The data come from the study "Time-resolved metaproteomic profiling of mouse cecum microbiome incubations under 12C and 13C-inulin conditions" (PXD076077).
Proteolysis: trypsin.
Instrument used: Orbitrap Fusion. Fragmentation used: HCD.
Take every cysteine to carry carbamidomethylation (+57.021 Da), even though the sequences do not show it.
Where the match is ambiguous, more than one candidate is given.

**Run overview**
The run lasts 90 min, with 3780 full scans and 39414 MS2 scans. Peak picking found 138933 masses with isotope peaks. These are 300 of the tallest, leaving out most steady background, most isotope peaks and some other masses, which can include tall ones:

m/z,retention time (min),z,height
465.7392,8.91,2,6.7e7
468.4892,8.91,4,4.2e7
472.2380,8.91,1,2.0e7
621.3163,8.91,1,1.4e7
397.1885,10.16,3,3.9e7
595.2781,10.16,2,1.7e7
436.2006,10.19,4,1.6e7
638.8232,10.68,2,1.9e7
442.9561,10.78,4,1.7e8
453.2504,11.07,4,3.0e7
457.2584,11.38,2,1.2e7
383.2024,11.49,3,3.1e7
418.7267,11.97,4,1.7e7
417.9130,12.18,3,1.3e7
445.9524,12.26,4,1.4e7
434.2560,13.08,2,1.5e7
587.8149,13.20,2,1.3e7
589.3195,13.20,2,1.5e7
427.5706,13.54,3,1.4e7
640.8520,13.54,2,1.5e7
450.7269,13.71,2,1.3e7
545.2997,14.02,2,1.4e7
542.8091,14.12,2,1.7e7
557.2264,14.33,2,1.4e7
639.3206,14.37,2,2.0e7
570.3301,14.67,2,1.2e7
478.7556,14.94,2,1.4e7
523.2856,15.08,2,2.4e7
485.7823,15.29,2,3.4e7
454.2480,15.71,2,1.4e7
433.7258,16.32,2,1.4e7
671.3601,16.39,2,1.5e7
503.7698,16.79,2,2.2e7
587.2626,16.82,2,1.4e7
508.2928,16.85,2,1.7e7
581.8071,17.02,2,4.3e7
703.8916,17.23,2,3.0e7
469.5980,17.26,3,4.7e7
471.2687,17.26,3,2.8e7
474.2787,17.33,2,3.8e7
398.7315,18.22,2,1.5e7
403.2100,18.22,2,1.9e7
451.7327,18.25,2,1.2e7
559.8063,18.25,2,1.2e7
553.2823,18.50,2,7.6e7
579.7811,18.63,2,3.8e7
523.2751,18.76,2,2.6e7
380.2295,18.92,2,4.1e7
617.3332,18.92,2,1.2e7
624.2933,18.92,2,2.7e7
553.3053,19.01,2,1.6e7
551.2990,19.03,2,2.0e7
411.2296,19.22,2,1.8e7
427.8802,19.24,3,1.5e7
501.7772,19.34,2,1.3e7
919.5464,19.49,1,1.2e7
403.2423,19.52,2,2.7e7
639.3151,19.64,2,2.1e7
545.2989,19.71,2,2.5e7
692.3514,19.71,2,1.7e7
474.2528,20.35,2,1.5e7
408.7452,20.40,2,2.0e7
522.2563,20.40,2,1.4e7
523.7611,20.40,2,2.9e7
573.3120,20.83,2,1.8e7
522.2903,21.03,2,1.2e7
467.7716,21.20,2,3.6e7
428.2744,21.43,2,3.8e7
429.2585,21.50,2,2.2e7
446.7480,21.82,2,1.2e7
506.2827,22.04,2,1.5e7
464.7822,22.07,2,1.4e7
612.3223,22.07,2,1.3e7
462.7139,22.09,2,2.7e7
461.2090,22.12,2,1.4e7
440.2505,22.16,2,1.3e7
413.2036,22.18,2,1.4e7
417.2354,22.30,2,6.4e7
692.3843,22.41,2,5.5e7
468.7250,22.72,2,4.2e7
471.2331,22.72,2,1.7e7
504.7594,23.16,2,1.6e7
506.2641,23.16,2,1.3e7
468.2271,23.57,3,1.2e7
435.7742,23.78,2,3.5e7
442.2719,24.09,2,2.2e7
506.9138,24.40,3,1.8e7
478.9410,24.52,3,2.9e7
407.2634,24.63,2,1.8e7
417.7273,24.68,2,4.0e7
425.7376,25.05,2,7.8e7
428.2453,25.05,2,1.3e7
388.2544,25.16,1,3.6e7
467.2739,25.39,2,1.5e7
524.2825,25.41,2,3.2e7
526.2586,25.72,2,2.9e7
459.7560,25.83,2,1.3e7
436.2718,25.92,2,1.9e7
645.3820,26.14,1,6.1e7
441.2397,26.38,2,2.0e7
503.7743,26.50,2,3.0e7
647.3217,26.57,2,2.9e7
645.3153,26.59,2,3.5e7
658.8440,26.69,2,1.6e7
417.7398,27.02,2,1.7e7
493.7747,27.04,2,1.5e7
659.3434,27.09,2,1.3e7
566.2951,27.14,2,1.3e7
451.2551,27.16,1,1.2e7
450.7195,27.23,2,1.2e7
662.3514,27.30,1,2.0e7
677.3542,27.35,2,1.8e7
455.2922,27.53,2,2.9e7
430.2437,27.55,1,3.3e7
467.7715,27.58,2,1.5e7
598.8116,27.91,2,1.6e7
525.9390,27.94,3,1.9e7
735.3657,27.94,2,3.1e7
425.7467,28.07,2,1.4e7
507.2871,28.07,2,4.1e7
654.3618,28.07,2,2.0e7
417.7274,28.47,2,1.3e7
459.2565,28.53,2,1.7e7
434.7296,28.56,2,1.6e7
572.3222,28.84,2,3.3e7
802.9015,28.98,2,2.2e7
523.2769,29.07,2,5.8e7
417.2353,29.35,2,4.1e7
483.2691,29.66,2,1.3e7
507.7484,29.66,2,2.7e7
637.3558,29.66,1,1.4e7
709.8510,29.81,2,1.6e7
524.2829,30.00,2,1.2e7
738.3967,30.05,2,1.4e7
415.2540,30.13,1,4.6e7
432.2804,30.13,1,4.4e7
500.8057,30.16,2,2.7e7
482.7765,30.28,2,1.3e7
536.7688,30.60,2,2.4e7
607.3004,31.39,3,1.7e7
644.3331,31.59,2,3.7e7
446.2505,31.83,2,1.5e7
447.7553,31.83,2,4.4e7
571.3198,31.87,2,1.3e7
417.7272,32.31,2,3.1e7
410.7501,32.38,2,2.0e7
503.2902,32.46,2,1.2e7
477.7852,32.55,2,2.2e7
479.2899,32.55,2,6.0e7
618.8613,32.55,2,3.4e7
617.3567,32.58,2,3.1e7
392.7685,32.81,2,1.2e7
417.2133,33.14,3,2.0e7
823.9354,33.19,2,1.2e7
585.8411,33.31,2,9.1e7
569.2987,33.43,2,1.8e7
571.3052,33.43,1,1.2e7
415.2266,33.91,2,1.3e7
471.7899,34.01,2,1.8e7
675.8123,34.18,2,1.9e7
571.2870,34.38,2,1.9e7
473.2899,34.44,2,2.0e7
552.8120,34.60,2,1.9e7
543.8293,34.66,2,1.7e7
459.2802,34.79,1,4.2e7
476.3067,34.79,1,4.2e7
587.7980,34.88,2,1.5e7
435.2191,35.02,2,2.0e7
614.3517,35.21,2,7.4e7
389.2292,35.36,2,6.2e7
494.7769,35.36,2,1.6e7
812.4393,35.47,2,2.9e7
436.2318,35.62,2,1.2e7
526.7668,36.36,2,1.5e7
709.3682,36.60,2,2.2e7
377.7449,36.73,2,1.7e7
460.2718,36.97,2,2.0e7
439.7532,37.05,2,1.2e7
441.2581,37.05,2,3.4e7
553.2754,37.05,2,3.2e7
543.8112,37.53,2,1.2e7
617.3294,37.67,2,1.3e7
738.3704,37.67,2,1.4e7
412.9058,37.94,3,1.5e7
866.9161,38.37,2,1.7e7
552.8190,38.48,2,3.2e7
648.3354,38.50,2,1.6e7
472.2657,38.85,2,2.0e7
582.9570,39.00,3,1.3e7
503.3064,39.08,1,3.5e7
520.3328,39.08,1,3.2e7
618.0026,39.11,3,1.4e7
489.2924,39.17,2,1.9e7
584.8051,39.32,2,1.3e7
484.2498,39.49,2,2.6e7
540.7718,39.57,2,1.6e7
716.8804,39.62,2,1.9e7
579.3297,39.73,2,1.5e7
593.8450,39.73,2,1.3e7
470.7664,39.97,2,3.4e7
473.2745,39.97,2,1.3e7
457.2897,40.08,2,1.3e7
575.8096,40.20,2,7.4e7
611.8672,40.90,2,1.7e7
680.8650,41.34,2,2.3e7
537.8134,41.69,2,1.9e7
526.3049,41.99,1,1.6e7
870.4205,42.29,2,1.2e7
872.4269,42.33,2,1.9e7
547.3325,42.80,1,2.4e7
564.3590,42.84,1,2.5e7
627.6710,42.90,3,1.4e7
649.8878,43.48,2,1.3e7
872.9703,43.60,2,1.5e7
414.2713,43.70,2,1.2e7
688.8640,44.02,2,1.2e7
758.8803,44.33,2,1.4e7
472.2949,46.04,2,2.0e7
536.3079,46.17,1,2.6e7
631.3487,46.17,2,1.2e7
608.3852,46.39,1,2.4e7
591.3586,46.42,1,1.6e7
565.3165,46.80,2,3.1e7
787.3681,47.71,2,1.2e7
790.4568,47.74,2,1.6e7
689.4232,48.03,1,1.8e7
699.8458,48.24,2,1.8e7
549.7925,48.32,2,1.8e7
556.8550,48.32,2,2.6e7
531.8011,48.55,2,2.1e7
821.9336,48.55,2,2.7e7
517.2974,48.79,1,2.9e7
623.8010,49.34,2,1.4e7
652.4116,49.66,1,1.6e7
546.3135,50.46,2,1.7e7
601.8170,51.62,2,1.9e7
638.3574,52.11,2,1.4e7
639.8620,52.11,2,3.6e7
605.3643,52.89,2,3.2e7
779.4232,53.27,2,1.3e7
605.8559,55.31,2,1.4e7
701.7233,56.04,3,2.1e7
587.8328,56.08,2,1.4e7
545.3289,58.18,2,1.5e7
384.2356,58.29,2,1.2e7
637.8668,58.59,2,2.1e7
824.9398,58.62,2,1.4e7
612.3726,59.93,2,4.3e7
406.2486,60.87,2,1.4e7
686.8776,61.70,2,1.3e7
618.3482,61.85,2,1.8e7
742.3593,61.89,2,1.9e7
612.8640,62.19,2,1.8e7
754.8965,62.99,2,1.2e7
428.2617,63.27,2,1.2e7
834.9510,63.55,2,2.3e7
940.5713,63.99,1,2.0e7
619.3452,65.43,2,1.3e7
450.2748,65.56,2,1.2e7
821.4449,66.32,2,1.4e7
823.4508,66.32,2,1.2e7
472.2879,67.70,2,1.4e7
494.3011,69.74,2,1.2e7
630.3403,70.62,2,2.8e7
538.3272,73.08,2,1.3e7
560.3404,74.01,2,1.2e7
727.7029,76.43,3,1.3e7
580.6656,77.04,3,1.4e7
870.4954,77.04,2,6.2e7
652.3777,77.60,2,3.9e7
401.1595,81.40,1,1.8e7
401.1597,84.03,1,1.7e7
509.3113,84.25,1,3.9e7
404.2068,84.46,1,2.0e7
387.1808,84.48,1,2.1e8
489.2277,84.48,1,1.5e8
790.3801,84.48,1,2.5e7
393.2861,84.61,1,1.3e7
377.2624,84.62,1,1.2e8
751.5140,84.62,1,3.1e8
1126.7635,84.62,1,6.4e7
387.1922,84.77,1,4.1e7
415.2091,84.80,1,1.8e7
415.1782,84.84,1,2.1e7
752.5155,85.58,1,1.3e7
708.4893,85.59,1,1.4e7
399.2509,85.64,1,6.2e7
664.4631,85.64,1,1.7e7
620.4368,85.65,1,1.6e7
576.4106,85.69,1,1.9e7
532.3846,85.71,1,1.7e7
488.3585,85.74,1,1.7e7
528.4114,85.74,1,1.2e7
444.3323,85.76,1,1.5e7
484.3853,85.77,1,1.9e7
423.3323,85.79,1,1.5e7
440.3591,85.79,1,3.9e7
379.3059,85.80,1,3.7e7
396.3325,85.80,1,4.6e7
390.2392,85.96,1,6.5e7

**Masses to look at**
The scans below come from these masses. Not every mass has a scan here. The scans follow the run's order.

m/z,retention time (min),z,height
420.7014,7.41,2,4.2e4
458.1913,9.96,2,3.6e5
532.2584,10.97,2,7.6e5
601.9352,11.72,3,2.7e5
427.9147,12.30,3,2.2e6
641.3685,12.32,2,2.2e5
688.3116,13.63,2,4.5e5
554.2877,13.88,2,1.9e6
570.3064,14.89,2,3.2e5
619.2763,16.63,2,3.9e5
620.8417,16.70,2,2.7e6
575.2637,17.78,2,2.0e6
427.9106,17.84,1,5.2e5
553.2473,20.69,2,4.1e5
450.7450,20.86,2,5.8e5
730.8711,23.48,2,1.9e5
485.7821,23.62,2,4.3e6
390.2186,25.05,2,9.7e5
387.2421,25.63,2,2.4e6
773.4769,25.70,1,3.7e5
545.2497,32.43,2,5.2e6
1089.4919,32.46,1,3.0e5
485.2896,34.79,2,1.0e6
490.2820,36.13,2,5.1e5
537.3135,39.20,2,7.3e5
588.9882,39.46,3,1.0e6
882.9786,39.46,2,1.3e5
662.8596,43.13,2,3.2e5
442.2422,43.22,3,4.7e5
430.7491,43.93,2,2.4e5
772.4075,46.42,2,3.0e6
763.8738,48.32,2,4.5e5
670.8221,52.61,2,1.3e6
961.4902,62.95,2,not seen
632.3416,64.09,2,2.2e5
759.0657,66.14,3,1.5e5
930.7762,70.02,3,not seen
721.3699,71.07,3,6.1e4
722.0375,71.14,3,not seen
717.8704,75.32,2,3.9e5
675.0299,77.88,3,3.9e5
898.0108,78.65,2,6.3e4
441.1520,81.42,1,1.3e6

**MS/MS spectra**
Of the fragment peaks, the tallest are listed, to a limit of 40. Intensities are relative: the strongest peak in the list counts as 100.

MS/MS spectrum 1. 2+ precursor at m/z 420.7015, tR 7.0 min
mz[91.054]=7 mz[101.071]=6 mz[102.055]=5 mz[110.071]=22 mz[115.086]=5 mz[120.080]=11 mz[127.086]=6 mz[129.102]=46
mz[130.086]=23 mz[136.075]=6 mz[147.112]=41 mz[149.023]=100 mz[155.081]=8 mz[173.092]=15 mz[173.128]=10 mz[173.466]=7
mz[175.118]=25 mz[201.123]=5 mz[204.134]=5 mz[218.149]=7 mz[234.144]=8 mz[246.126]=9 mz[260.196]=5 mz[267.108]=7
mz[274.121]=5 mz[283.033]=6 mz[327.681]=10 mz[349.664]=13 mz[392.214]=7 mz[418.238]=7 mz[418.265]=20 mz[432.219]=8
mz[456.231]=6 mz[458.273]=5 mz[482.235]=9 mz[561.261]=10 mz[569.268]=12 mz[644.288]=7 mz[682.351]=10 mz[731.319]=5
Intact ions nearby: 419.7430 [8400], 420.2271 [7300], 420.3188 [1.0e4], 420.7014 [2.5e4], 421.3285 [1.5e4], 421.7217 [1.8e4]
Proposed peptide: GPETHGSR
Chance of being right: 90%
Peak identities:
m/z 102.055: Imm-E
m/z 110.071: Imm-H
m/z 127.086: a2
m/z 155.081: b2
m/z 175.118: y1
m/z 456.231: y4

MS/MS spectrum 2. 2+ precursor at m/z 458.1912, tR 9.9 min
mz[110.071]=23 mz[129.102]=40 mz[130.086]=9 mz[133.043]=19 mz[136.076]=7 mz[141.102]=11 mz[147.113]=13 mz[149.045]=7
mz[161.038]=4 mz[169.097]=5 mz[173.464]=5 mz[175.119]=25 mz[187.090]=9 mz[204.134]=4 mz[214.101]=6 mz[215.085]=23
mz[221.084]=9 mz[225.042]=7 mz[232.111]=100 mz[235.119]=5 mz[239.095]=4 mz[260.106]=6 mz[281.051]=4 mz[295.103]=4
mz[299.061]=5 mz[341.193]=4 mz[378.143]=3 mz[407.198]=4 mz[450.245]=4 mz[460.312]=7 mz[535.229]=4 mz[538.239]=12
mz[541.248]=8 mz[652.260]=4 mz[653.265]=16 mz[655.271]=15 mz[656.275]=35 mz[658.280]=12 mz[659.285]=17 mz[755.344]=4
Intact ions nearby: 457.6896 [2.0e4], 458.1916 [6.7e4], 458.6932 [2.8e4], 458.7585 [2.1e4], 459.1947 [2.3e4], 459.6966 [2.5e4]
Proposed peptide: unassigned

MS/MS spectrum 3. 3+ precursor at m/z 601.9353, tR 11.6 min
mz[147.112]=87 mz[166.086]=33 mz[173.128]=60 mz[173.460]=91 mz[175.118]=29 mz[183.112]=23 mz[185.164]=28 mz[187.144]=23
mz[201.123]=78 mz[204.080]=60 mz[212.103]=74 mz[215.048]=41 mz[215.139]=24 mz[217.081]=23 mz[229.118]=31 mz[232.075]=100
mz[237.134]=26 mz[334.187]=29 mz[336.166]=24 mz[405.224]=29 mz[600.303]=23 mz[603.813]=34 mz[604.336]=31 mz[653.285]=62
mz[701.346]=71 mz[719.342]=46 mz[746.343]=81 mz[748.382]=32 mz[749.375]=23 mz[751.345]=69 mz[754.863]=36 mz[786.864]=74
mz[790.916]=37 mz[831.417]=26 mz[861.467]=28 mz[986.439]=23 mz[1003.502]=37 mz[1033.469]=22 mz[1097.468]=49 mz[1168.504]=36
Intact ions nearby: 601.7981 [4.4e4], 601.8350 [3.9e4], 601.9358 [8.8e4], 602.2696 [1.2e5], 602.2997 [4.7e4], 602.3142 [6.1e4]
Proposed peptide: ACAPVHAGFM[Oxidation]GGGGNQEK
Chance of being right: 90%
Peak identities:
m/z 147.112: y1
m/z 204.080: a2
m/z 232.075: b2
m/z 334.187: internal PVH
m/z 405.224: internal APVH
m/z 653.285: y13++
m/z 719.342: y15-CH4SO++
m/z 746.343: y8
m/z 751.345: y15++
m/z 754.863: y16-CH4SO++
m/z 786.864: y16++
m/z 1033.469: y11-CH4SO
m/z 1097.468: y11
m/z 1168.504: y12

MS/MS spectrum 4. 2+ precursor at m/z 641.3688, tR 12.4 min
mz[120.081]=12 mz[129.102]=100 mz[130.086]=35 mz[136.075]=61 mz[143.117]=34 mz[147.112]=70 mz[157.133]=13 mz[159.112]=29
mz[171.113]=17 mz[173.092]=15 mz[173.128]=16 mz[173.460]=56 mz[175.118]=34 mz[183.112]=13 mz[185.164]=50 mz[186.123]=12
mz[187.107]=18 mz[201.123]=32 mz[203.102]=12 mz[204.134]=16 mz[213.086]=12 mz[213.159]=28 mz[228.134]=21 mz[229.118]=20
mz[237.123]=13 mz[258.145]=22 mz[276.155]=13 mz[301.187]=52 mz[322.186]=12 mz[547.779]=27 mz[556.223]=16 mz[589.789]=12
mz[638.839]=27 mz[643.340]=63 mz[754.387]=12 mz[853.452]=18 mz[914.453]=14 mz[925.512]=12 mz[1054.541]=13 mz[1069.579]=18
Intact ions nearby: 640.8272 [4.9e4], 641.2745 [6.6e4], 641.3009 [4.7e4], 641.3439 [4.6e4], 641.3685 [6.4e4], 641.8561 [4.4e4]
Proposed peptide: IVEFQHVKPGK
Chance of being right: 98%
Peak identities:
m/z 120.081: Imm-F
m/z 129.102: y1-H2O
m/z 130.086: y1-NH3
m/z 147.112: y1
m/z 185.164: a2
m/z 186.123: y2-H2O
m/z 187.107: y2-NH3
m/z 204.134: y2
m/z 213.159: b2
m/z 301.187: y3
m/z 754.387: b6
m/z 853.452: b7
m/z 1069.579: y9

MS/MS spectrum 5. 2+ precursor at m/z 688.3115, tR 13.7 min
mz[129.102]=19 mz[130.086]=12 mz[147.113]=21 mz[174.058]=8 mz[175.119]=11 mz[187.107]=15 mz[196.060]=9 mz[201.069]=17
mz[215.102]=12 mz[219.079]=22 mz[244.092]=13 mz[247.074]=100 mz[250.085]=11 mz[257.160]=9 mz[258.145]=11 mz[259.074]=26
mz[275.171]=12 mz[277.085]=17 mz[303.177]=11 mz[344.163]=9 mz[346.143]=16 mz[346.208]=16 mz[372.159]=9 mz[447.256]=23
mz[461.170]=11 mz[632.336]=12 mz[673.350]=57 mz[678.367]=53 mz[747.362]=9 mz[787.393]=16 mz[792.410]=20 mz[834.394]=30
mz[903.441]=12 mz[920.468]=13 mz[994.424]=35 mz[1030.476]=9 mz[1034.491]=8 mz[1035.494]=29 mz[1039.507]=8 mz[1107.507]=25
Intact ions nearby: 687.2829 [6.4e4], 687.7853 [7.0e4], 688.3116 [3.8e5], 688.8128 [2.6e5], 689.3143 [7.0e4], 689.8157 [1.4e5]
Proposed peptide: MDVDQNPETAQK
Chance of being right: 99%
Peak identities:
m/z 129.102: y1-H2O
m/z 130.086: y1-NH3
m/z 147.113: y1
m/z 187.107: internal DV-CO
m/z 215.102: internal DV
m/z 219.079: a2
m/z 244.092: internal DQ
m/z 247.074: b2
m/z 257.160: y2-H2O
m/z 258.145: y2-NH3
m/z 275.171: y2
m/z 346.143: b3
m/z 346.208: y3
m/z 447.256: y4
m/z 461.170: b4
m/z 673.350: y6
m/z 787.393: y7
m/z 1030.476: y9

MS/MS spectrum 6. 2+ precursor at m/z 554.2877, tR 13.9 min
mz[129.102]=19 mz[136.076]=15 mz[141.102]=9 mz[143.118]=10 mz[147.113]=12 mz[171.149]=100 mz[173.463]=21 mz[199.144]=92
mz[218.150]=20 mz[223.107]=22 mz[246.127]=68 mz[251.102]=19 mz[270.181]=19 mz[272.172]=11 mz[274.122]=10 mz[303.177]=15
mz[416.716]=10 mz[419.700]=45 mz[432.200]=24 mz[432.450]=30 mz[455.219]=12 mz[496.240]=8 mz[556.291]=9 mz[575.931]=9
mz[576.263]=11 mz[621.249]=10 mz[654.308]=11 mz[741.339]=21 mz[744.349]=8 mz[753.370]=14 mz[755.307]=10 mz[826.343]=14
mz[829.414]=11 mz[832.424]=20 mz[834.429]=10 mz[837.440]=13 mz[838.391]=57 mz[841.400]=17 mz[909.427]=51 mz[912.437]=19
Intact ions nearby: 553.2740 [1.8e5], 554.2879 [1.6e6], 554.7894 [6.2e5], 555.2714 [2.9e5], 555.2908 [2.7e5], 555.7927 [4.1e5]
Proposed peptide: VVAPSSAYDAK
Chance of being right: 99%
Peak identities:
m/z 129.102: y1-H2O
m/z 136.076: Imm-Y
m/z 147.113: y1
m/z 171.149: a2
m/z 199.144: b2
m/z 218.150: y2
m/z 270.181: b3
m/z 419.700: y8++
m/z 455.219: y9++
m/z 496.240: y4
m/z 621.249: internal PSSAYD
m/z 654.308: y6
m/z 741.339: y7
m/z 838.391: y8
m/z 909.427: y9

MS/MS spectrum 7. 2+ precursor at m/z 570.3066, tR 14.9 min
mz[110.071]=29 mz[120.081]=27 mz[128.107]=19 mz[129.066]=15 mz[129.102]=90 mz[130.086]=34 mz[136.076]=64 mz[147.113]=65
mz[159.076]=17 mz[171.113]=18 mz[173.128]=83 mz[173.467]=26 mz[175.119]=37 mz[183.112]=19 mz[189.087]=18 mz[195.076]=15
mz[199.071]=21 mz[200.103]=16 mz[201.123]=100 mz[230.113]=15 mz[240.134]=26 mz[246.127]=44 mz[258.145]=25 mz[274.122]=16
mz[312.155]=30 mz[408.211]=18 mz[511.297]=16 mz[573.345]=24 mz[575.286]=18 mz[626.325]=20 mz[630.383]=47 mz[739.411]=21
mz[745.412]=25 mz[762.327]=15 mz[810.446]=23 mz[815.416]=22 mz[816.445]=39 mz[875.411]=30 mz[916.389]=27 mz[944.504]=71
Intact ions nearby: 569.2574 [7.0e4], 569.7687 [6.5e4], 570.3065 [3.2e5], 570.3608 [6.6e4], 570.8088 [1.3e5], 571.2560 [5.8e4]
Proposed peptide: ESLALDHVQK
Chance of being right: 99%
Peak identities:
m/z 110.071: Imm-H
m/z 129.102: y1-H2O
m/z 130.086: y1-NH3
m/z 147.113: y1
m/z 189.087: a2
m/z 199.071: b2-H2O
m/z 258.145: y2-NH3
m/z 312.155: b3-H2O
m/z 511.297: y4
m/z 626.325: y5
m/z 739.411: y6
m/z 810.446: y7

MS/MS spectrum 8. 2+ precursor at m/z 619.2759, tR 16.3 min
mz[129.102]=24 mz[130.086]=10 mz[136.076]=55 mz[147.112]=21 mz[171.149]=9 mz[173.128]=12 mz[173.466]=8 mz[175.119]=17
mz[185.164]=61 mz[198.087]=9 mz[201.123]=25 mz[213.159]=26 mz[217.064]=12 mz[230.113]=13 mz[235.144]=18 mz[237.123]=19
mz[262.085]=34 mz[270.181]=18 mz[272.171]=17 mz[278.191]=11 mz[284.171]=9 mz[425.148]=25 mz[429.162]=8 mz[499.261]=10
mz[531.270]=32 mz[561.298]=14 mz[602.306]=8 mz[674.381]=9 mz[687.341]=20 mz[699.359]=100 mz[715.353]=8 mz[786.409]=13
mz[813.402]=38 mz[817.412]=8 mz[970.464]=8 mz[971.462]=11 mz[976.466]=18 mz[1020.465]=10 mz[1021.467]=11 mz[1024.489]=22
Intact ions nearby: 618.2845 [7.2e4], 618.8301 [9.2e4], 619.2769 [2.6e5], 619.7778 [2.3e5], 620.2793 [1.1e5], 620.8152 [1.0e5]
Proposed peptide: M[Oxidation]NYNPAPQMR
Chance of being right: 99%
Peak identities:
m/z 136.076: Imm-Y
m/z 175.119: y1
m/z 198.087: b2-CH4SO
m/z 262.085: b2
m/z 425.148: b3
m/z 531.270: y4
m/z 602.306: y5
m/z 699.359: y6
m/z 813.402: y7
m/z 976.466: y8

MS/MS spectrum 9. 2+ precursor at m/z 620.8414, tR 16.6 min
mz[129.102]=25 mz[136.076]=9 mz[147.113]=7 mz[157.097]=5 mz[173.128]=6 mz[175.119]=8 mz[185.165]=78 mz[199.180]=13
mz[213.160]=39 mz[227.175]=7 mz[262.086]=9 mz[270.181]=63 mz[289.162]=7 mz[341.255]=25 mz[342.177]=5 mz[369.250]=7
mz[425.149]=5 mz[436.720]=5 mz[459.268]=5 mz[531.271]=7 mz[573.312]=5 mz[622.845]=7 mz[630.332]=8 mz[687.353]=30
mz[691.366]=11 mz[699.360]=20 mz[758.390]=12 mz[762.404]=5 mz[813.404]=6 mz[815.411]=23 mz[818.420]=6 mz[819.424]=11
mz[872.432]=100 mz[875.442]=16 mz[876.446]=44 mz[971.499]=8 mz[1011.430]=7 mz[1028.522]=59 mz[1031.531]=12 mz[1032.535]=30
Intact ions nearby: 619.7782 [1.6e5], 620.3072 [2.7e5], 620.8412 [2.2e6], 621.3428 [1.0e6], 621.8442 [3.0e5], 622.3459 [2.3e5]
Proposed peptide: VIGVGGAGGNAVNR
Chance of being right: 99%
Peak identities:
m/z 129.102: internal GV-CO
m/z 157.097: internal GV
m/z 175.119: y1
m/z 185.165: a2
m/z 213.160: b2
m/z 270.181: b3
m/z 289.162: y2
m/z 341.255: a4
m/z 342.177: internal GNAV
m/z 369.250: b4
m/z 436.720: y10++
m/z 459.268: y4
m/z 573.312: y5
m/z 630.332: y6
m/z 687.353: y7
m/z 758.390: y8
m/z 815.411: y9
m/z 872.432: y10
m/z 971.499: y11
m/z 1028.522: y12
Further peaks fit a co-eluting peptide: M[Oxidation]NYNPAPQMR, charge 2, m/z 619.28; its peaks: b2 262.086, b3 425.149, y4 531.271, y6 699.360, y7 813.404

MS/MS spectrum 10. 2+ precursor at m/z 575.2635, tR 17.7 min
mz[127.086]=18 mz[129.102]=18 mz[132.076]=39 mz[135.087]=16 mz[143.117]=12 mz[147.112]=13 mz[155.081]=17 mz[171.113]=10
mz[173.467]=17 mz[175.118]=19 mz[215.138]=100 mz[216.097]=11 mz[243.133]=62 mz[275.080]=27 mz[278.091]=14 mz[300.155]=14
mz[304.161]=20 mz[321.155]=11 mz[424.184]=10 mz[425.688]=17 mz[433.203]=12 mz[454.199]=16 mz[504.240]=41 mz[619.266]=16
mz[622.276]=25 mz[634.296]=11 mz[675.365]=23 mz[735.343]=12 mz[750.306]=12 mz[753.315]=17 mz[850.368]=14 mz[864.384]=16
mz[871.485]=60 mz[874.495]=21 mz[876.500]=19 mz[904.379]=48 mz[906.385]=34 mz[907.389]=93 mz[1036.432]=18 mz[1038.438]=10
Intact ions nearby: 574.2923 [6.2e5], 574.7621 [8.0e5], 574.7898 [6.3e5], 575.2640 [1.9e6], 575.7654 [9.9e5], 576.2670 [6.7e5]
Proposed peptide: ELGQMSAEER
Chance of being right: 80%
Peak identities:
m/z 143.117: internal LG-CO
m/z 171.113: internal LG
m/z 175.118: y1
m/z 215.138: a2
m/z 243.133: b2
m/z 300.155: b3
m/z 304.161: y2
m/z 425.688: y7++
m/z 433.203: y3
m/z 454.199: y8++
m/z 504.240: y4
m/z 850.368: y7
m/z 907.389: y8

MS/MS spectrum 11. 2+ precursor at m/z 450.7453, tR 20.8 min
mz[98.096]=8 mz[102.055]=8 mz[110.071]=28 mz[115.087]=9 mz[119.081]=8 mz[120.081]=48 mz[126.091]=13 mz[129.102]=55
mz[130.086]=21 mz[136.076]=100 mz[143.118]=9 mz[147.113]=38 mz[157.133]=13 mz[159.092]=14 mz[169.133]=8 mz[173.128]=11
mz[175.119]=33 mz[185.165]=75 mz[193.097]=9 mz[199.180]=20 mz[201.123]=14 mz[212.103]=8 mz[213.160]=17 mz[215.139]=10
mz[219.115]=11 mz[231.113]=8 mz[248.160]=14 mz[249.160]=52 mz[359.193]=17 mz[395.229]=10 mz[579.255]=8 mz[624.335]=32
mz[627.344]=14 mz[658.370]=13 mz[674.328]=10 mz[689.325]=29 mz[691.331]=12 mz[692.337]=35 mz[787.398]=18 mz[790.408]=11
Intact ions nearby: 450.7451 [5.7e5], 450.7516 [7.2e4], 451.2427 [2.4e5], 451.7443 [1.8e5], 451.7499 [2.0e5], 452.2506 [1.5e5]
Proposed peptide: IYGTAFTK
Chance of being right: 99%
Peak identities:
m/z 120.081: Imm-F
m/z 129.102: y1-H2O
m/z 130.086: y1-NH3
m/z 136.076: Imm-Y
m/z 147.113: y1
m/z 248.160: y2
m/z 249.160: a2
m/z 395.229: y3
m/z 624.335: y6
m/z 787.398: y7

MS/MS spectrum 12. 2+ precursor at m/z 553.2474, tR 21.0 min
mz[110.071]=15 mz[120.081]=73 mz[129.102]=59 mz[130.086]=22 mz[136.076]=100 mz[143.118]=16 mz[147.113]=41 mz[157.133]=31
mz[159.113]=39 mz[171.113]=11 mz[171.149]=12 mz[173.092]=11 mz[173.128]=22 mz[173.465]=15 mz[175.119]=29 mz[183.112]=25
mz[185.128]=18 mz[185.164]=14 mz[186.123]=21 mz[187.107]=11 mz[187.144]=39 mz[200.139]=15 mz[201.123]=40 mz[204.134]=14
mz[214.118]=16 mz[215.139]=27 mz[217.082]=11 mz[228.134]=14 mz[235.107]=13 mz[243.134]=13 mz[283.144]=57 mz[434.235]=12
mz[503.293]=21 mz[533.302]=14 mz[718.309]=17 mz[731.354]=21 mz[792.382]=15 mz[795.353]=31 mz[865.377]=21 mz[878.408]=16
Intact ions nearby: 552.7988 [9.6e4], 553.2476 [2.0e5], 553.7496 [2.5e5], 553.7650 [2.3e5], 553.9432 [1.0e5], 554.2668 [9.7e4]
Proposed peptide: FYSVDEAM[Oxidation]K
Chance of being right: 90%
Peak identities:
m/z 120.081: Imm-F
m/z 129.102: y1-H2O
m/z 130.086: y1-NH3
m/z 136.076: Imm-Y
m/z 147.113: y1
m/z 283.144: a2
m/z 731.354: y7-CH4SO
m/z 795.353: y7

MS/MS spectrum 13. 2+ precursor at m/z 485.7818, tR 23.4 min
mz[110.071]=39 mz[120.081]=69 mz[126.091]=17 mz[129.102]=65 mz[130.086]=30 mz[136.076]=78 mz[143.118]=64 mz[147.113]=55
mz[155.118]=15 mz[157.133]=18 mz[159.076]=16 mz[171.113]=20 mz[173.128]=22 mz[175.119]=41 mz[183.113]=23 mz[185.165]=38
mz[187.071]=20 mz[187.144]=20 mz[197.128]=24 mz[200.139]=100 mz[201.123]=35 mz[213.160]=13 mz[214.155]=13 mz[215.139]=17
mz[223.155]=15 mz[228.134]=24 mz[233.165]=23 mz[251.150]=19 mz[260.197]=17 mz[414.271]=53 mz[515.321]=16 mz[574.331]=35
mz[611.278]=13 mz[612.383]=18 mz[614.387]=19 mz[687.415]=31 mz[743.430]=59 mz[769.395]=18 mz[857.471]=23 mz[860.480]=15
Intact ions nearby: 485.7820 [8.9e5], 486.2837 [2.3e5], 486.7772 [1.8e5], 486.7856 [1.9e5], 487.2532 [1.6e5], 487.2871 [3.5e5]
Proposed peptide: LNAILSDPK
Chance of being right: 65%
Peak identities:
m/z 129.102: y1-H2O
m/z 130.086: y1-NH3
m/z 147.113: y1
m/z 200.139: a2
m/z 228.134: b2
m/z 743.430: y7
m/z 857.471: y8

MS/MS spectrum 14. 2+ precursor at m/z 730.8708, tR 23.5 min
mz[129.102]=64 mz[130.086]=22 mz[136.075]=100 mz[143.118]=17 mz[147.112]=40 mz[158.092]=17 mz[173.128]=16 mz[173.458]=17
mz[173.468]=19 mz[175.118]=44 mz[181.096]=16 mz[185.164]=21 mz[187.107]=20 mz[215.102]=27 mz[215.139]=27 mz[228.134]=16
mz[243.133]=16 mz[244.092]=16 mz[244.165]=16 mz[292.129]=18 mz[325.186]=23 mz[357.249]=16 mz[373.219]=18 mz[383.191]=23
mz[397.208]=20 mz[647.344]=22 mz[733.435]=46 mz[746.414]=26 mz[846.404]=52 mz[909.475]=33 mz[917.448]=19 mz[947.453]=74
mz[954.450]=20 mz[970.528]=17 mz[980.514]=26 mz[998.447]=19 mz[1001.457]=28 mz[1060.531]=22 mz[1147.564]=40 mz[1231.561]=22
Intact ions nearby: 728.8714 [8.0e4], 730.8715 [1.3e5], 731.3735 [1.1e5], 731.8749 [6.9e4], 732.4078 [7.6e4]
Proposed peptide: VDVSITGNSTNPTR
Chance of being right: 99%
Peak identities:
m/z 158.092: y1-NH3
m/z 175.118: y1
m/z 187.107: a2
m/z 215.102: b2
m/z 373.219: y3
m/z 383.191: b4-H2O
m/z 846.404: y8
m/z 947.453: y9
m/z 1060.531: y10
m/z 1147.564: y11

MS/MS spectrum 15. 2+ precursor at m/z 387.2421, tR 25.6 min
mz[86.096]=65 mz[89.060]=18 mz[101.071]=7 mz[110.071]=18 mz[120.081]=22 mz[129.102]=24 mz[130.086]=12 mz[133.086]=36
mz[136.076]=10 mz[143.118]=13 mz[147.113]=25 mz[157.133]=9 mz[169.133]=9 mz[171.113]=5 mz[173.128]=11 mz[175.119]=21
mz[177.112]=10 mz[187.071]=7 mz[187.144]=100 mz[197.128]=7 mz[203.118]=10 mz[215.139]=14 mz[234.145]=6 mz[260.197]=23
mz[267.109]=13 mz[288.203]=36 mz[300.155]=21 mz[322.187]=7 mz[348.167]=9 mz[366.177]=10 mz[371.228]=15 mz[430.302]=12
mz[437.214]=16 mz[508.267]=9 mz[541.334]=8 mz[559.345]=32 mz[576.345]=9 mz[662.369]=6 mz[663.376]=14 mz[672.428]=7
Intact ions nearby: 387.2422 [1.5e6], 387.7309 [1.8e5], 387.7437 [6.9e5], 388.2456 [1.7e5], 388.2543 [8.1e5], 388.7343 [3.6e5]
Proposed peptide: TLEGIIK
Chance of being right: 95%
Peak identities:
m/z 86.096: Imm-L/I
m/z 129.102: y1-H2O
m/z 130.086: y1-NH3
m/z 143.118: internal GI-CO
m/z 147.113: y1
m/z 171.113: internal GI
m/z 187.071: internal EG
m/z 187.144: a2
m/z 197.128: b2-H2O
m/z 215.139: b2
m/z 260.197: y2
m/z 300.155: internal LEG
m/z 430.302: y4
m/z 541.334: y5-H2O
m/z 559.345: y5
m/z 672.428: y6

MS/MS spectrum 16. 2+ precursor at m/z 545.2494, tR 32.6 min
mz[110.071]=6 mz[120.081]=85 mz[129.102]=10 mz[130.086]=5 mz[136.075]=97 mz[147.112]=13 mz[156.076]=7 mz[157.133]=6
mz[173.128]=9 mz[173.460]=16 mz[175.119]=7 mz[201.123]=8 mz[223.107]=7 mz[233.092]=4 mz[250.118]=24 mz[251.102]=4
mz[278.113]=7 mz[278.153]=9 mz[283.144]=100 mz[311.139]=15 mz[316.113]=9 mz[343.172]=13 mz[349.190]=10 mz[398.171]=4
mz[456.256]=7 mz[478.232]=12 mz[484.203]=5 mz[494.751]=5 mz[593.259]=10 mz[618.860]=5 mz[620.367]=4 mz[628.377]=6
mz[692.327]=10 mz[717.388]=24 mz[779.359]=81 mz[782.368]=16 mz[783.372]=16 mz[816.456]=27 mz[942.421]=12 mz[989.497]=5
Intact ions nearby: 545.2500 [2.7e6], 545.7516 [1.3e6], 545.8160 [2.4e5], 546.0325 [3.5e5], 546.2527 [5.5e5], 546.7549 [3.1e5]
Proposed peptide: FYSVDEAMK
Chance of being right: 99%
Peak identities:
m/z 120.081: Imm-F
m/z 129.102: y1-H2O
m/z 130.086: y1-NH3
m/z 136.075: Imm-Y
m/z 147.112: y1
m/z 223.107: internal YS-CO
m/z 233.092: internal YS-H2O
m/z 251.102: internal YS
m/z 278.153: y2
m/z 283.144: a2
m/z 311.139: b2
m/z 316.113: internal DEA
m/z 349.190: y3
m/z 398.171: b3
m/z 478.232: y4
m/z 593.259: y5
m/z 692.327: y6
m/z 779.359: y7
m/z 942.421: y8

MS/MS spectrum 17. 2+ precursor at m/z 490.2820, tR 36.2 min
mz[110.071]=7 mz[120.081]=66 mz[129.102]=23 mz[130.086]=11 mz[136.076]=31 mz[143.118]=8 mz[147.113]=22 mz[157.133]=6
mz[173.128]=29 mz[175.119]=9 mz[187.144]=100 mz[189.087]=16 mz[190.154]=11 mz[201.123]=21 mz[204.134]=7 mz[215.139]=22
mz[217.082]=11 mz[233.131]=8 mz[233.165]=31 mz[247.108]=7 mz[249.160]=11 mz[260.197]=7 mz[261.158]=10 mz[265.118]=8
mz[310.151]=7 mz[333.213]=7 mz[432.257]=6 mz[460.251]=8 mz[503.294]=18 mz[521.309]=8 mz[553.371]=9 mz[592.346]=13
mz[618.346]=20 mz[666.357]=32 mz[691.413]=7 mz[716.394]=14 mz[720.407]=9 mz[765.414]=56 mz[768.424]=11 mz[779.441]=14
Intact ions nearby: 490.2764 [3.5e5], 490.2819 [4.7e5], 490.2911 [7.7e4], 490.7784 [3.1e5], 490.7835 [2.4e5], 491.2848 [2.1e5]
Proposed peptide: none found

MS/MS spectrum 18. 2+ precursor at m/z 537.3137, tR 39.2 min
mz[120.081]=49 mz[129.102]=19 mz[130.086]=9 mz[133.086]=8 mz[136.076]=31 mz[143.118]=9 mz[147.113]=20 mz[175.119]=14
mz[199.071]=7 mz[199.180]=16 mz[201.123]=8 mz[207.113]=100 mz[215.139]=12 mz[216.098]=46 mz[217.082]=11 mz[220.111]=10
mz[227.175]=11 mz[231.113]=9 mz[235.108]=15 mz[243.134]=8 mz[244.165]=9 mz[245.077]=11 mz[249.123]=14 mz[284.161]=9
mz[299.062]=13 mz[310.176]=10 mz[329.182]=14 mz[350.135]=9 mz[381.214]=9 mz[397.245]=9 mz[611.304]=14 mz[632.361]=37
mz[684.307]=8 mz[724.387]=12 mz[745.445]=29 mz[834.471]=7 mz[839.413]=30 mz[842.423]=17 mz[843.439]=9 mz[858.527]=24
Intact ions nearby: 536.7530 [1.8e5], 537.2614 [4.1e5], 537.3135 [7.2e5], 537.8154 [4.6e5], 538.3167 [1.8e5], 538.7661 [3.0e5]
Proposed peptide: TNLLTEAALK
Chance of being right: 90%
Peak identities:
m/z 129.102: y1-H2O
m/z 130.086: y1-NH3
m/z 147.113: y1
m/z 199.071: b2-NH3
m/z 216.098: b2
m/z 329.182: b3
m/z 632.361: y6
m/z 745.445: y7
m/z 858.527: y8

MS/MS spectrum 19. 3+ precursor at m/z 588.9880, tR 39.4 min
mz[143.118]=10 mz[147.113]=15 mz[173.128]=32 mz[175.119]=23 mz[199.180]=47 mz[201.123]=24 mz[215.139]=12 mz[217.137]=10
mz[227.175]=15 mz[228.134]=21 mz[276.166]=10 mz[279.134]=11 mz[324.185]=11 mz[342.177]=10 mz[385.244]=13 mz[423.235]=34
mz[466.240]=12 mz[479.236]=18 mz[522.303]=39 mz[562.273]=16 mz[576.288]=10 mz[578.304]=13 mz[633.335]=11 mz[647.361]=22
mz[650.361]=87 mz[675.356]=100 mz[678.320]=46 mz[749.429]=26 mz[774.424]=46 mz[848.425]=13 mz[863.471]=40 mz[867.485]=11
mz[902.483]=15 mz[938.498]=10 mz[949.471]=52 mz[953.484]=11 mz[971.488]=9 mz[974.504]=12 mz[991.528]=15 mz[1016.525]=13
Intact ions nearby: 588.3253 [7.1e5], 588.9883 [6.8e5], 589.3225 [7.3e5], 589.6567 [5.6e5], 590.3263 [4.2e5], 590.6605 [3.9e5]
Proposed peptide: VPHGGGGIVQNVQVFTR
Chance of being right: 99%
Peak identities:
m/z 175.119: y1
m/z 228.134: internal VQ
m/z 276.166: y2
m/z 342.177: internal VQN
m/z 423.235: y3
m/z 522.303: y4
m/z 562.273: b7
m/z 633.335: y5-NH3
m/z 647.361: a8
m/z 650.361: y5
m/z 675.356: b8
m/z 749.429: y6
m/z 774.424: b9
m/z 863.471: y7
m/z 902.483: b10
m/z 974.504: y8-NH3
m/z 991.528: y8
m/z 1016.525: b11

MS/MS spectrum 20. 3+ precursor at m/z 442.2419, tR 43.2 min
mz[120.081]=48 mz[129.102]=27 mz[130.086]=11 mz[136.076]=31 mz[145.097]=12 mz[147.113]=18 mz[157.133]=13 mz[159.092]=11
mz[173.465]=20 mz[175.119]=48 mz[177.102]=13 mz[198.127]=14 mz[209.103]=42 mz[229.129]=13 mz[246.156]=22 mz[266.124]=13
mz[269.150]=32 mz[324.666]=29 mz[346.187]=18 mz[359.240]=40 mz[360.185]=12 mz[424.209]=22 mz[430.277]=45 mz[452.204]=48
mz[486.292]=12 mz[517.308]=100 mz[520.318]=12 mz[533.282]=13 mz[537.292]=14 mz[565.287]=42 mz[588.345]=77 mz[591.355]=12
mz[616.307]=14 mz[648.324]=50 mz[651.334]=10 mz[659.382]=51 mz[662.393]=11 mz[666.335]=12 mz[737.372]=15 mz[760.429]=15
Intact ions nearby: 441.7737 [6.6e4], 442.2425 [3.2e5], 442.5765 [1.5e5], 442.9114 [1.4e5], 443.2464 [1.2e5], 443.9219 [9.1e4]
Proposed peptide: HAGWLTAAAALSR
Chance of being right: 99%
Peak identities:
m/z 159.092: Imm-W
m/z 175.119: y1
m/z 209.103: b2
m/z 266.124: b3
m/z 324.666: b6-H2O++
m/z 360.185: b7-H2O++
m/z 424.209: a4
m/z 452.204: b4
m/z 517.308: y5
m/z 537.292: a5
m/z 565.287: b5
m/z 588.345: y6
m/z 648.324: b6-H2O
m/z 659.382: y7
m/z 666.335: b6
m/z 737.372: b7
m/z 760.429: y8

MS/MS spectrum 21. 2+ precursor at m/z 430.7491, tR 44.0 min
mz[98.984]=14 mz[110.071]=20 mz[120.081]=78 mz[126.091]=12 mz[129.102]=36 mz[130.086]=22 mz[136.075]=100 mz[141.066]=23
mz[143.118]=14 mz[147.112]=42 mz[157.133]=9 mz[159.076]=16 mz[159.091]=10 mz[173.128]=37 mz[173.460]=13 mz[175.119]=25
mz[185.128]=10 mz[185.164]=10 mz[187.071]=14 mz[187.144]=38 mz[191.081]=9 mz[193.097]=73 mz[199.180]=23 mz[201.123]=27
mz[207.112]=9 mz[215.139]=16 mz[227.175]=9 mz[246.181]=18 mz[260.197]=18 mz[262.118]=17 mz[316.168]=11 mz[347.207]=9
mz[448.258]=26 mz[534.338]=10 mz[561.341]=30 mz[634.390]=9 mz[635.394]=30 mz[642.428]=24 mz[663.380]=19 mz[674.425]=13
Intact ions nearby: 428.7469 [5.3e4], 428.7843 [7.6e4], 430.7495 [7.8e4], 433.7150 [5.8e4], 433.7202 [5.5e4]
Proposed peptide: ADILAMVK
Chance of being right: 99%
Peak identities:
m/z 129.102: y1-H2O
m/z 130.086: y1-NH3
m/z 147.112: y1
m/z 159.076: a2
m/z 187.071: b2
m/z 246.181: y2
m/z 448.258: y4
m/z 561.341: y5
m/z 674.425: y6

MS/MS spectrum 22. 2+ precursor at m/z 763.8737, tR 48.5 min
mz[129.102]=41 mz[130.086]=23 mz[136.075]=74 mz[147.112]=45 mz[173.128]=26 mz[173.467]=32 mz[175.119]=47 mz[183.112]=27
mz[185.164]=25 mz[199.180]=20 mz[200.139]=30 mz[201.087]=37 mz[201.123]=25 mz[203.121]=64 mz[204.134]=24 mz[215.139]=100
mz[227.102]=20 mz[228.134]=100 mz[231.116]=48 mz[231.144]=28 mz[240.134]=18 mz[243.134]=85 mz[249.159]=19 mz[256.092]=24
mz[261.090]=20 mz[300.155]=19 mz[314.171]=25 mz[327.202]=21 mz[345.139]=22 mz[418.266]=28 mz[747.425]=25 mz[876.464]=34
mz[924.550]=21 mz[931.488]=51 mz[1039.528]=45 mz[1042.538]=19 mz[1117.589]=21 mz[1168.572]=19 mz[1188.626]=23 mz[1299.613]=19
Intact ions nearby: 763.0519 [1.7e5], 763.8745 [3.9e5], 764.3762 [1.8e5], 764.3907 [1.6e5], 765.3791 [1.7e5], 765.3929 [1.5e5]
Proposed peptide: INMEYESIEGTIK
Chance of being right: 99%
Peak identities:
m/z 129.102: y1-H2O
m/z 130.086: y1-NH3
m/z 136.075: Imm-Y
m/z 147.112: y1
m/z 200.139: a2
m/z 228.134: b2
m/z 300.155: internal IEG
m/z 418.266: y4
m/z 747.425: y7
m/z 876.464: y8
m/z 1039.528: y9
m/z 1168.572: y10
m/z 1299.613: y11

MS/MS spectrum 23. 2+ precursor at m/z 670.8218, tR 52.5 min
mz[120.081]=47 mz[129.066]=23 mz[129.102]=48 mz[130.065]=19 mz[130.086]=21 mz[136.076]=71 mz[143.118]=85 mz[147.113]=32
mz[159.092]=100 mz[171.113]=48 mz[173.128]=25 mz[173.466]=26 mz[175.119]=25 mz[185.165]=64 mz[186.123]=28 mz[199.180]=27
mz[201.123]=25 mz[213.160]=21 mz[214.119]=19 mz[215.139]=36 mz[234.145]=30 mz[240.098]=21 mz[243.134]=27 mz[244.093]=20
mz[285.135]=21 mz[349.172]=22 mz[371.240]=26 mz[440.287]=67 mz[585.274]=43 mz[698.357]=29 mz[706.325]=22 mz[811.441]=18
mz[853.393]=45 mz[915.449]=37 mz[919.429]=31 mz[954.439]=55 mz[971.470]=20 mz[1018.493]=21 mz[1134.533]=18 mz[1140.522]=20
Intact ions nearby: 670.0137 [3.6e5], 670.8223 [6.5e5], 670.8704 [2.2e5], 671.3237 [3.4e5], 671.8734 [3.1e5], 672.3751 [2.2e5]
Proposed peptide: LSWTFEEVDSK
Chance of being right: 99%
Peak identities:
m/z 120.081: Imm-F
m/z 129.102: y1-H2O
m/z 130.086: y1-NH3
m/z 147.113: y1
m/z 159.092: Imm-W
m/z 173.128: a2
m/z 201.123: b2
m/z 234.145: y2
m/z 349.172: y3
m/z 706.325: y6
m/z 853.393: y7
m/z 954.439: y8
m/z 1140.522: y9

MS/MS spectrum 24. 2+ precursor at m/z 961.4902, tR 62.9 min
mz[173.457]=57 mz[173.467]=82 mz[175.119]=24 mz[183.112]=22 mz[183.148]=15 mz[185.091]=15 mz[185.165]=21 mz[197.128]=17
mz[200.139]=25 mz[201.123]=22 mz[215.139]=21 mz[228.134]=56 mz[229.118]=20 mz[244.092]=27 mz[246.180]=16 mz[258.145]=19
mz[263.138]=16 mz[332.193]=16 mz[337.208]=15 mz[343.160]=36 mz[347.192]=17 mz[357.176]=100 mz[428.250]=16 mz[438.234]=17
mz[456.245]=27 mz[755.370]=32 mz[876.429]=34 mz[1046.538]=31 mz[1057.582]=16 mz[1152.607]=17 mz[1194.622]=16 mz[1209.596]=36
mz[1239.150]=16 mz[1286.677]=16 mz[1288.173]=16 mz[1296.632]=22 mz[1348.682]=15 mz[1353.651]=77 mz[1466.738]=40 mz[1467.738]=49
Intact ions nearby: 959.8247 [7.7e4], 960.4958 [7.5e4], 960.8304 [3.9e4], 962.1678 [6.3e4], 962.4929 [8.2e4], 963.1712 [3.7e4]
Proposed peptide: INAVLN[Deamidated]SYGIASLEEAEK
Chance of being right: 50%
Next best: IN[Deamidated]AVLNSYGIASLEEAEK (30%)
Peak identities for the leading candidate:
m/z 200.139: a2
m/z 228.134: b2
m/z 258.145: y2-H2O
m/z 347.192: y3
m/z 1046.538: b10
m/z 1209.596: y11
m/z 1296.632: y12

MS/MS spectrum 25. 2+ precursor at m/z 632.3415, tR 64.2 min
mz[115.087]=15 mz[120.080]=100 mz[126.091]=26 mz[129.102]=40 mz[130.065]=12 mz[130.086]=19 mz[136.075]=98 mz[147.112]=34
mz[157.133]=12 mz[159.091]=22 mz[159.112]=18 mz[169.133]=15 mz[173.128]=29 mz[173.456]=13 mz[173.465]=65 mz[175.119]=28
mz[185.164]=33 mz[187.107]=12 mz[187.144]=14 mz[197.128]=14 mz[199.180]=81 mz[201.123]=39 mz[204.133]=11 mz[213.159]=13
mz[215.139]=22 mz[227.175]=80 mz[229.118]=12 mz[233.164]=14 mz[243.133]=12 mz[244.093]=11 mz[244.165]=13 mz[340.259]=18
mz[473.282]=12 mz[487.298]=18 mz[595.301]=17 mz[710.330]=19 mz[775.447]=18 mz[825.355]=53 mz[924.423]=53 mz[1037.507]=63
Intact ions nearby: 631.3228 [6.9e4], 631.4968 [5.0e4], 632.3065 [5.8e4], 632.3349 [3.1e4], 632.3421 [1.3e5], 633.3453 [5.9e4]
Proposed peptide: ILLVDDAAFMR
Chance of being right: 50%
Next best: ILIVDDAAFMR (50%)
These differ only by I and L, which have the same mass.
Peak identities for the leading candidate:
m/z 120.080: Imm-F
m/z 175.119: y1
m/z 185.164: internal LV-CO
m/z 199.180: a2
m/z 213.159: internal LV
m/z 227.175: b2
m/z 340.259: b3
m/z 595.301: y5
m/z 710.330: y6
m/z 825.355: y7
m/z 924.423: y8
m/z 1037.507: y9

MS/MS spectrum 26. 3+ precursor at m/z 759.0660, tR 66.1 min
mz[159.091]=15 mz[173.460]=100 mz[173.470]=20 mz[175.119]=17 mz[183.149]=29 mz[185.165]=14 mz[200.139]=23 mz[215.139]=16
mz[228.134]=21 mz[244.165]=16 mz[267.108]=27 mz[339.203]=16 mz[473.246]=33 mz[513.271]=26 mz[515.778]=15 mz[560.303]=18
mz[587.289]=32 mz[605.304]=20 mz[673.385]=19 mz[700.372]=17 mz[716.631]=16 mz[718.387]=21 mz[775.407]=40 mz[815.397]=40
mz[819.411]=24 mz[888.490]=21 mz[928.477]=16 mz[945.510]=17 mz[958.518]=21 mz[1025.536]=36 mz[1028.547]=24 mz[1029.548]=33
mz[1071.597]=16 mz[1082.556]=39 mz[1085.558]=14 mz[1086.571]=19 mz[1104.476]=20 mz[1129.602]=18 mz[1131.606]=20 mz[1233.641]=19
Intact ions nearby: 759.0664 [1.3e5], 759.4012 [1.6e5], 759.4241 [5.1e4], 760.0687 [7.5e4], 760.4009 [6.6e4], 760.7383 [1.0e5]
Proposed peptide: EHPVAALGIGTFGPIDINPNSR
Chance of being right: 99%
Peak identities:
m/z 175.119: y1
m/z 200.139: internal IN-CO
m/z 228.134: internal IN
m/z 267.108: b2
m/z 339.203: internal PVAA
m/z 473.246: y4
m/z 513.271: y9++
m/z 587.289: y5
m/z 605.304: b6
m/z 700.372: y6
m/z 718.387: b7
m/z 775.407: b8
m/z 815.397: y7
m/z 888.490: b9
m/z 928.477: y8
m/z 945.510: b10
m/z 1025.536: y9
m/z 1028.547: b11-H2O
m/z 1082.556: y10

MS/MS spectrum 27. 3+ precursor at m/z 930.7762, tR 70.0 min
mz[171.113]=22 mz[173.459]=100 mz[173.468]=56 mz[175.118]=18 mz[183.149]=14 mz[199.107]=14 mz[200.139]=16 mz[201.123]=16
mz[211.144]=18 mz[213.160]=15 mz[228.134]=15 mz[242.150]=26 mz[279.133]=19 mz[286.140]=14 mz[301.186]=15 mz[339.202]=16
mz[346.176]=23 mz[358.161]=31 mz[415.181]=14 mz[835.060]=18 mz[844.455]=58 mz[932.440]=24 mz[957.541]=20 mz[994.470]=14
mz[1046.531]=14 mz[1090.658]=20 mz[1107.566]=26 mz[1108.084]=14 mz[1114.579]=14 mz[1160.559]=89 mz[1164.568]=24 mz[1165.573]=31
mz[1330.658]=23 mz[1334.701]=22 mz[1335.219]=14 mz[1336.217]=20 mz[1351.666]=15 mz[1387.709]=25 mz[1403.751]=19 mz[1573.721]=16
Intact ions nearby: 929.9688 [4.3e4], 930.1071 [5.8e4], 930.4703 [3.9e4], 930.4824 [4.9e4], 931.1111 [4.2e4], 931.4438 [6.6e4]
Proposed peptide: none found

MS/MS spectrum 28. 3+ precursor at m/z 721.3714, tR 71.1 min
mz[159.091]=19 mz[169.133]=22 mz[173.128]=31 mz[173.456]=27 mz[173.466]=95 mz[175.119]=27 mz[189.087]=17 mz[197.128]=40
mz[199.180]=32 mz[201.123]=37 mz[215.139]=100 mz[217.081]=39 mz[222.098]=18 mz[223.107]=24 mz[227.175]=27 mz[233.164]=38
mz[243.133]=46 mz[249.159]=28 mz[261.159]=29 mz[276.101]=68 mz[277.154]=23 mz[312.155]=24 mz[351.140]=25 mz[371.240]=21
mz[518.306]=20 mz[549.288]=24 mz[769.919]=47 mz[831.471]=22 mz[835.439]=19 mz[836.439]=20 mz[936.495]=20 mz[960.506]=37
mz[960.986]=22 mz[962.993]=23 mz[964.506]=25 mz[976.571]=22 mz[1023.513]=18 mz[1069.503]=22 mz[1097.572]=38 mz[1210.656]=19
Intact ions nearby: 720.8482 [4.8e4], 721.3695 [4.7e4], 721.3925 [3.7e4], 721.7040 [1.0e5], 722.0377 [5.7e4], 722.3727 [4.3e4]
Proposed peptide: ELAYM[Oxidation]GATVLHEEAIFPVR
Chance of being right: 99%
Peak identities:
m/z 175.119: y1
m/z 215.139: a2
m/z 243.133: b2
m/z 276.101: internal M[Oxidation]GA
m/z 371.240: y3
m/z 518.306: y4
m/z 549.288: y9++
m/z 769.919: y14++
m/z 831.471: y7
m/z 960.506: y8
m/z 1097.572: y9
m/z 1210.656: y10

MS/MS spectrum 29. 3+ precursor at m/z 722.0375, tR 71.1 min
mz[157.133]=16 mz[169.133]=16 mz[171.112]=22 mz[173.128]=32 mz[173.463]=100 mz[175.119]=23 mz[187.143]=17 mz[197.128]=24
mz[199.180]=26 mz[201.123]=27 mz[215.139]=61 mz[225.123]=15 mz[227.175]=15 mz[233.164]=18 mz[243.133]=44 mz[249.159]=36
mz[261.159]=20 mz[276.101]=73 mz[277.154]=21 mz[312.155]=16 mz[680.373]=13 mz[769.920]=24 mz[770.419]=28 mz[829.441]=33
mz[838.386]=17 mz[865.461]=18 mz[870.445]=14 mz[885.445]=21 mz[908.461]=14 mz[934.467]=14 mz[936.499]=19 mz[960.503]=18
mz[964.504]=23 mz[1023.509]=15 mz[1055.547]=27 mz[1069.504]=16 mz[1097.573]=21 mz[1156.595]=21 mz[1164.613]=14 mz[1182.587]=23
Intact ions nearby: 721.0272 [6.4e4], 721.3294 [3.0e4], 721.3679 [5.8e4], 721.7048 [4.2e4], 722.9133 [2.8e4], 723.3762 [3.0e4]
Proposed peptide: ELAYM[Oxidation]GATVLHEEAIFPVR via the M+2 peak
Chance of being right: 65%
Peak identities:
m/z 175.119: y1
m/z 215.139: a2
m/z 225.123: b2-H2O
m/z 243.133: b2
m/z 276.101: internal M[Oxidation]GA
m/z 769.920: y14++
m/z 770.419: y14++ isotope
m/z 960.503: y8
m/z 1097.573: y9

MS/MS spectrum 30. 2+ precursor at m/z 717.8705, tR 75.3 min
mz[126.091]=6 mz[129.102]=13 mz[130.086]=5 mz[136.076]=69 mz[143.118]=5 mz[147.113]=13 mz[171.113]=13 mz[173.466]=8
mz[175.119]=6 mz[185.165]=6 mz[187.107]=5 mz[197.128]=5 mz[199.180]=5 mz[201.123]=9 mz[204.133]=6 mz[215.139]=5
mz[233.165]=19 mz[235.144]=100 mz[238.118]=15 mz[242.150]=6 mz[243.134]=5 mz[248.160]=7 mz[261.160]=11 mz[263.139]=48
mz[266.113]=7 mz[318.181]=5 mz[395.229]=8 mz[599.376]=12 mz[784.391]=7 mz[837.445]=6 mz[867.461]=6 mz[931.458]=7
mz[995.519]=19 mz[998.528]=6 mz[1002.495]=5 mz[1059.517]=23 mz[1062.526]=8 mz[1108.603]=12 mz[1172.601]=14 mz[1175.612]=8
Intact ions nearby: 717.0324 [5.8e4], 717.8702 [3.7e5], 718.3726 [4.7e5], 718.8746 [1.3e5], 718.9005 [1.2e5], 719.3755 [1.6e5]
Proposed peptide: YVIGAFEM[Oxidation]LFTK
Chance of being right: 99%
Peak identities:
m/z 129.102: y1-H2O
m/z 130.086: y1-NH3
m/z 136.076: Imm-Y
m/z 143.118: internal IG-CO
m/z 147.113: y1
m/z 171.113: internal IG
m/z 233.165: internal LF-CO
m/z 235.144: a2
m/z 242.150: internal IGA
m/z 248.160: y2
m/z 261.160: internal LF
m/z 263.139: b2
m/z 395.229: y3
m/z 784.391: y6
m/z 867.461: y7-CH4SO
m/z 931.458: y7
m/z 995.519: y9-CH4SO
m/z 1002.495: y8
m/z 1059.517: y9
m/z 1108.603: y10-CH4SO
m/z 1172.601: y10

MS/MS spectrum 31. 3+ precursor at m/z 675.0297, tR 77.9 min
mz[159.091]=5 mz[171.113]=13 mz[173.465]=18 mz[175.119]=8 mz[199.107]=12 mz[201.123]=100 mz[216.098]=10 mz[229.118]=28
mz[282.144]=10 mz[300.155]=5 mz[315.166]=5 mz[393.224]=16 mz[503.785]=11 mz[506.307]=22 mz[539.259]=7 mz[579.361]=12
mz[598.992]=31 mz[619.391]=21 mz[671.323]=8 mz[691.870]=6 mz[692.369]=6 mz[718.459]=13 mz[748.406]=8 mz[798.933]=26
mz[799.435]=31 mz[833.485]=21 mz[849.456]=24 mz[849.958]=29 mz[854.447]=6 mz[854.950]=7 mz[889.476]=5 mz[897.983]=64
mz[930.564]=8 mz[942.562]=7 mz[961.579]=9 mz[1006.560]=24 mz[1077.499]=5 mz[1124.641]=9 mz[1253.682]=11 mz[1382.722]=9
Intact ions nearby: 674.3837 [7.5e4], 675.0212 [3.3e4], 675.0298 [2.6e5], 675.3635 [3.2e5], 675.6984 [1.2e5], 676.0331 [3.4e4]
Proposed peptide: DIPTTLEEYKDVLIAFR
Chance of being right: 99%
Peak identities:
m/z 171.113: internal PT-CO
m/z 175.119: y1
m/z 199.107: internal PT
m/z 201.123: a2
m/z 229.118: b2
m/z 282.144: internal PTT-H2O
m/z 300.155: internal PTT
m/z 393.224: y3
m/z 506.307: y4
m/z 598.992: y15+++
m/z 619.391: y5
m/z 671.323: internal PTTLEE
m/z 691.870: y11++
m/z 692.369: y11++ isotope
m/z 718.459: y6
m/z 748.406: y12++
m/z 798.933: y13++
m/z 799.435: y13++ isotope
m/z 833.485: y7
m/z 849.456: y14++
m/z 849.958: y14++ isotope
m/z 889.476: y15-NH3++
m/z 897.983: y15++
m/z 961.579: y8
m/z 1124.641: y9
m/z 1253.682: y10
m/z 1382.722: y11

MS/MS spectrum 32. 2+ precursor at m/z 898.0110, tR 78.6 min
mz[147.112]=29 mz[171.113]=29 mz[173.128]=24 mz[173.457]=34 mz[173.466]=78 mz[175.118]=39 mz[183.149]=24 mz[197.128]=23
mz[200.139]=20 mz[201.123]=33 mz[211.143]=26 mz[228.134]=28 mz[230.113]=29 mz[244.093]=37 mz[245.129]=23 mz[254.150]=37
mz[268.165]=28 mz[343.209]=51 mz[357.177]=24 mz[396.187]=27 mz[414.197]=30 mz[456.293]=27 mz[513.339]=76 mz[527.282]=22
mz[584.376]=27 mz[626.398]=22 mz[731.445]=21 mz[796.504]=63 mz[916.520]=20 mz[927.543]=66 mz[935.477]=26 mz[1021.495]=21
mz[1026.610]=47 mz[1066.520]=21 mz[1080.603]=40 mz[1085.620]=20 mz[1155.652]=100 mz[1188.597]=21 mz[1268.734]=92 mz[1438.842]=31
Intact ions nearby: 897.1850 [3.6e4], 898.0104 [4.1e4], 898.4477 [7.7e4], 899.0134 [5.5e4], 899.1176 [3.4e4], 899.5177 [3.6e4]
Proposed peptide: ENIGLIEVMGLAVLPAR
Chance of being right: 99%
Peak identities:
m/z 171.113: internal IG
m/z 175.118: y1
m/z 183.149: internal LP-CO
m/z 200.139: internal NI-CO
m/z 211.143: internal LP
m/z 228.134: internal NI
m/z 244.093: b2
m/z 343.209: y3
m/z 357.177: b3
m/z 396.187: b4-H2O
m/z 414.197: b4
m/z 456.293: y4
m/z 527.282: b5
m/z 626.398: y6
m/z 796.504: y8
m/z 927.543: y9
m/z 1026.610: y10
m/z 1155.652: y11
m/z 1268.734: y12
m/z 1438.842: y14

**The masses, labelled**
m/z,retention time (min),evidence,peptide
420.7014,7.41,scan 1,GPETHGSR
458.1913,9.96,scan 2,not assigned
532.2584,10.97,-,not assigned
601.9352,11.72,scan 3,ACAPVHAGFM[Oxidation]GGGGNQEK
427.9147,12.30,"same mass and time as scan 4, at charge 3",IVEFQHVKPGK
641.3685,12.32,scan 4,IVEFQHVKPGK
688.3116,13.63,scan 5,MDVDQNPETAQK
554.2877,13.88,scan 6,VVAPSSAYDAK
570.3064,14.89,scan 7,ESLALDHVQK
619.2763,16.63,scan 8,M[Oxidation]NYNPAPQMR
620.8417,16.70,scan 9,VIGVGGAGGNAVNR
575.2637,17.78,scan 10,ELGQMSAEER (uncertain)
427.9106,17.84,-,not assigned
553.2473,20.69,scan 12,FYSVDEAM[Oxidation]K
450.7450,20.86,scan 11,IYGTAFTK
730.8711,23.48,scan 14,VDVSITGNSTNPTR
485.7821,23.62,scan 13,LNAILSDPK (uncertain)
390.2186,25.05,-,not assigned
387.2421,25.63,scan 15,TLEGIIK
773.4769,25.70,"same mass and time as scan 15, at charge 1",TLEGIIK
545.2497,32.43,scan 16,FYSVDEAMK
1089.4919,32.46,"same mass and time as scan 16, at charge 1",FYSVDEAMK
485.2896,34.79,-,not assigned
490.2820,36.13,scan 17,not assigned
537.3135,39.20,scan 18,TNLLTEAALK
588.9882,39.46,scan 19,VPHGGGGIVQNVQVFTR
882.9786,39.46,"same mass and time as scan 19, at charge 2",VPHGGGGIVQNVQVFTR
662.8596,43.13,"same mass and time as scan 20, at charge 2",HAGWLTAAAALSR
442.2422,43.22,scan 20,HAGWLTAAAALSR
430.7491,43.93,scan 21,ADILAMVK
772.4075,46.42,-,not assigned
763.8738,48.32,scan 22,INMEYESIEGTIK
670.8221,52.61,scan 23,LSWTFEEVDSK
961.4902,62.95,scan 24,INAVLN[Deamidated]SYGIASLEEAEK (only a guess)
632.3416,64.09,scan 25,ILLVDDAAFMR (I or L uncertain)
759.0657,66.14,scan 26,EHPVAALGIGTFGPIDINPNSR
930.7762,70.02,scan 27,not assigned
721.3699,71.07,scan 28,ELAYM[Oxidation]GATVLHEEAIFPVR
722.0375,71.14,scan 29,ELAYM[Oxidation]GATVLHEEAIFPVR via the M+2 peak (uncertain)
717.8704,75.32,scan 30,YVIGAFEM[Oxidation]LFTK
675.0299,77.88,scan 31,DIPTTLEEYKDVLIAFR
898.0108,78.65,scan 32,ENIGLIEVMGLAVLPAR
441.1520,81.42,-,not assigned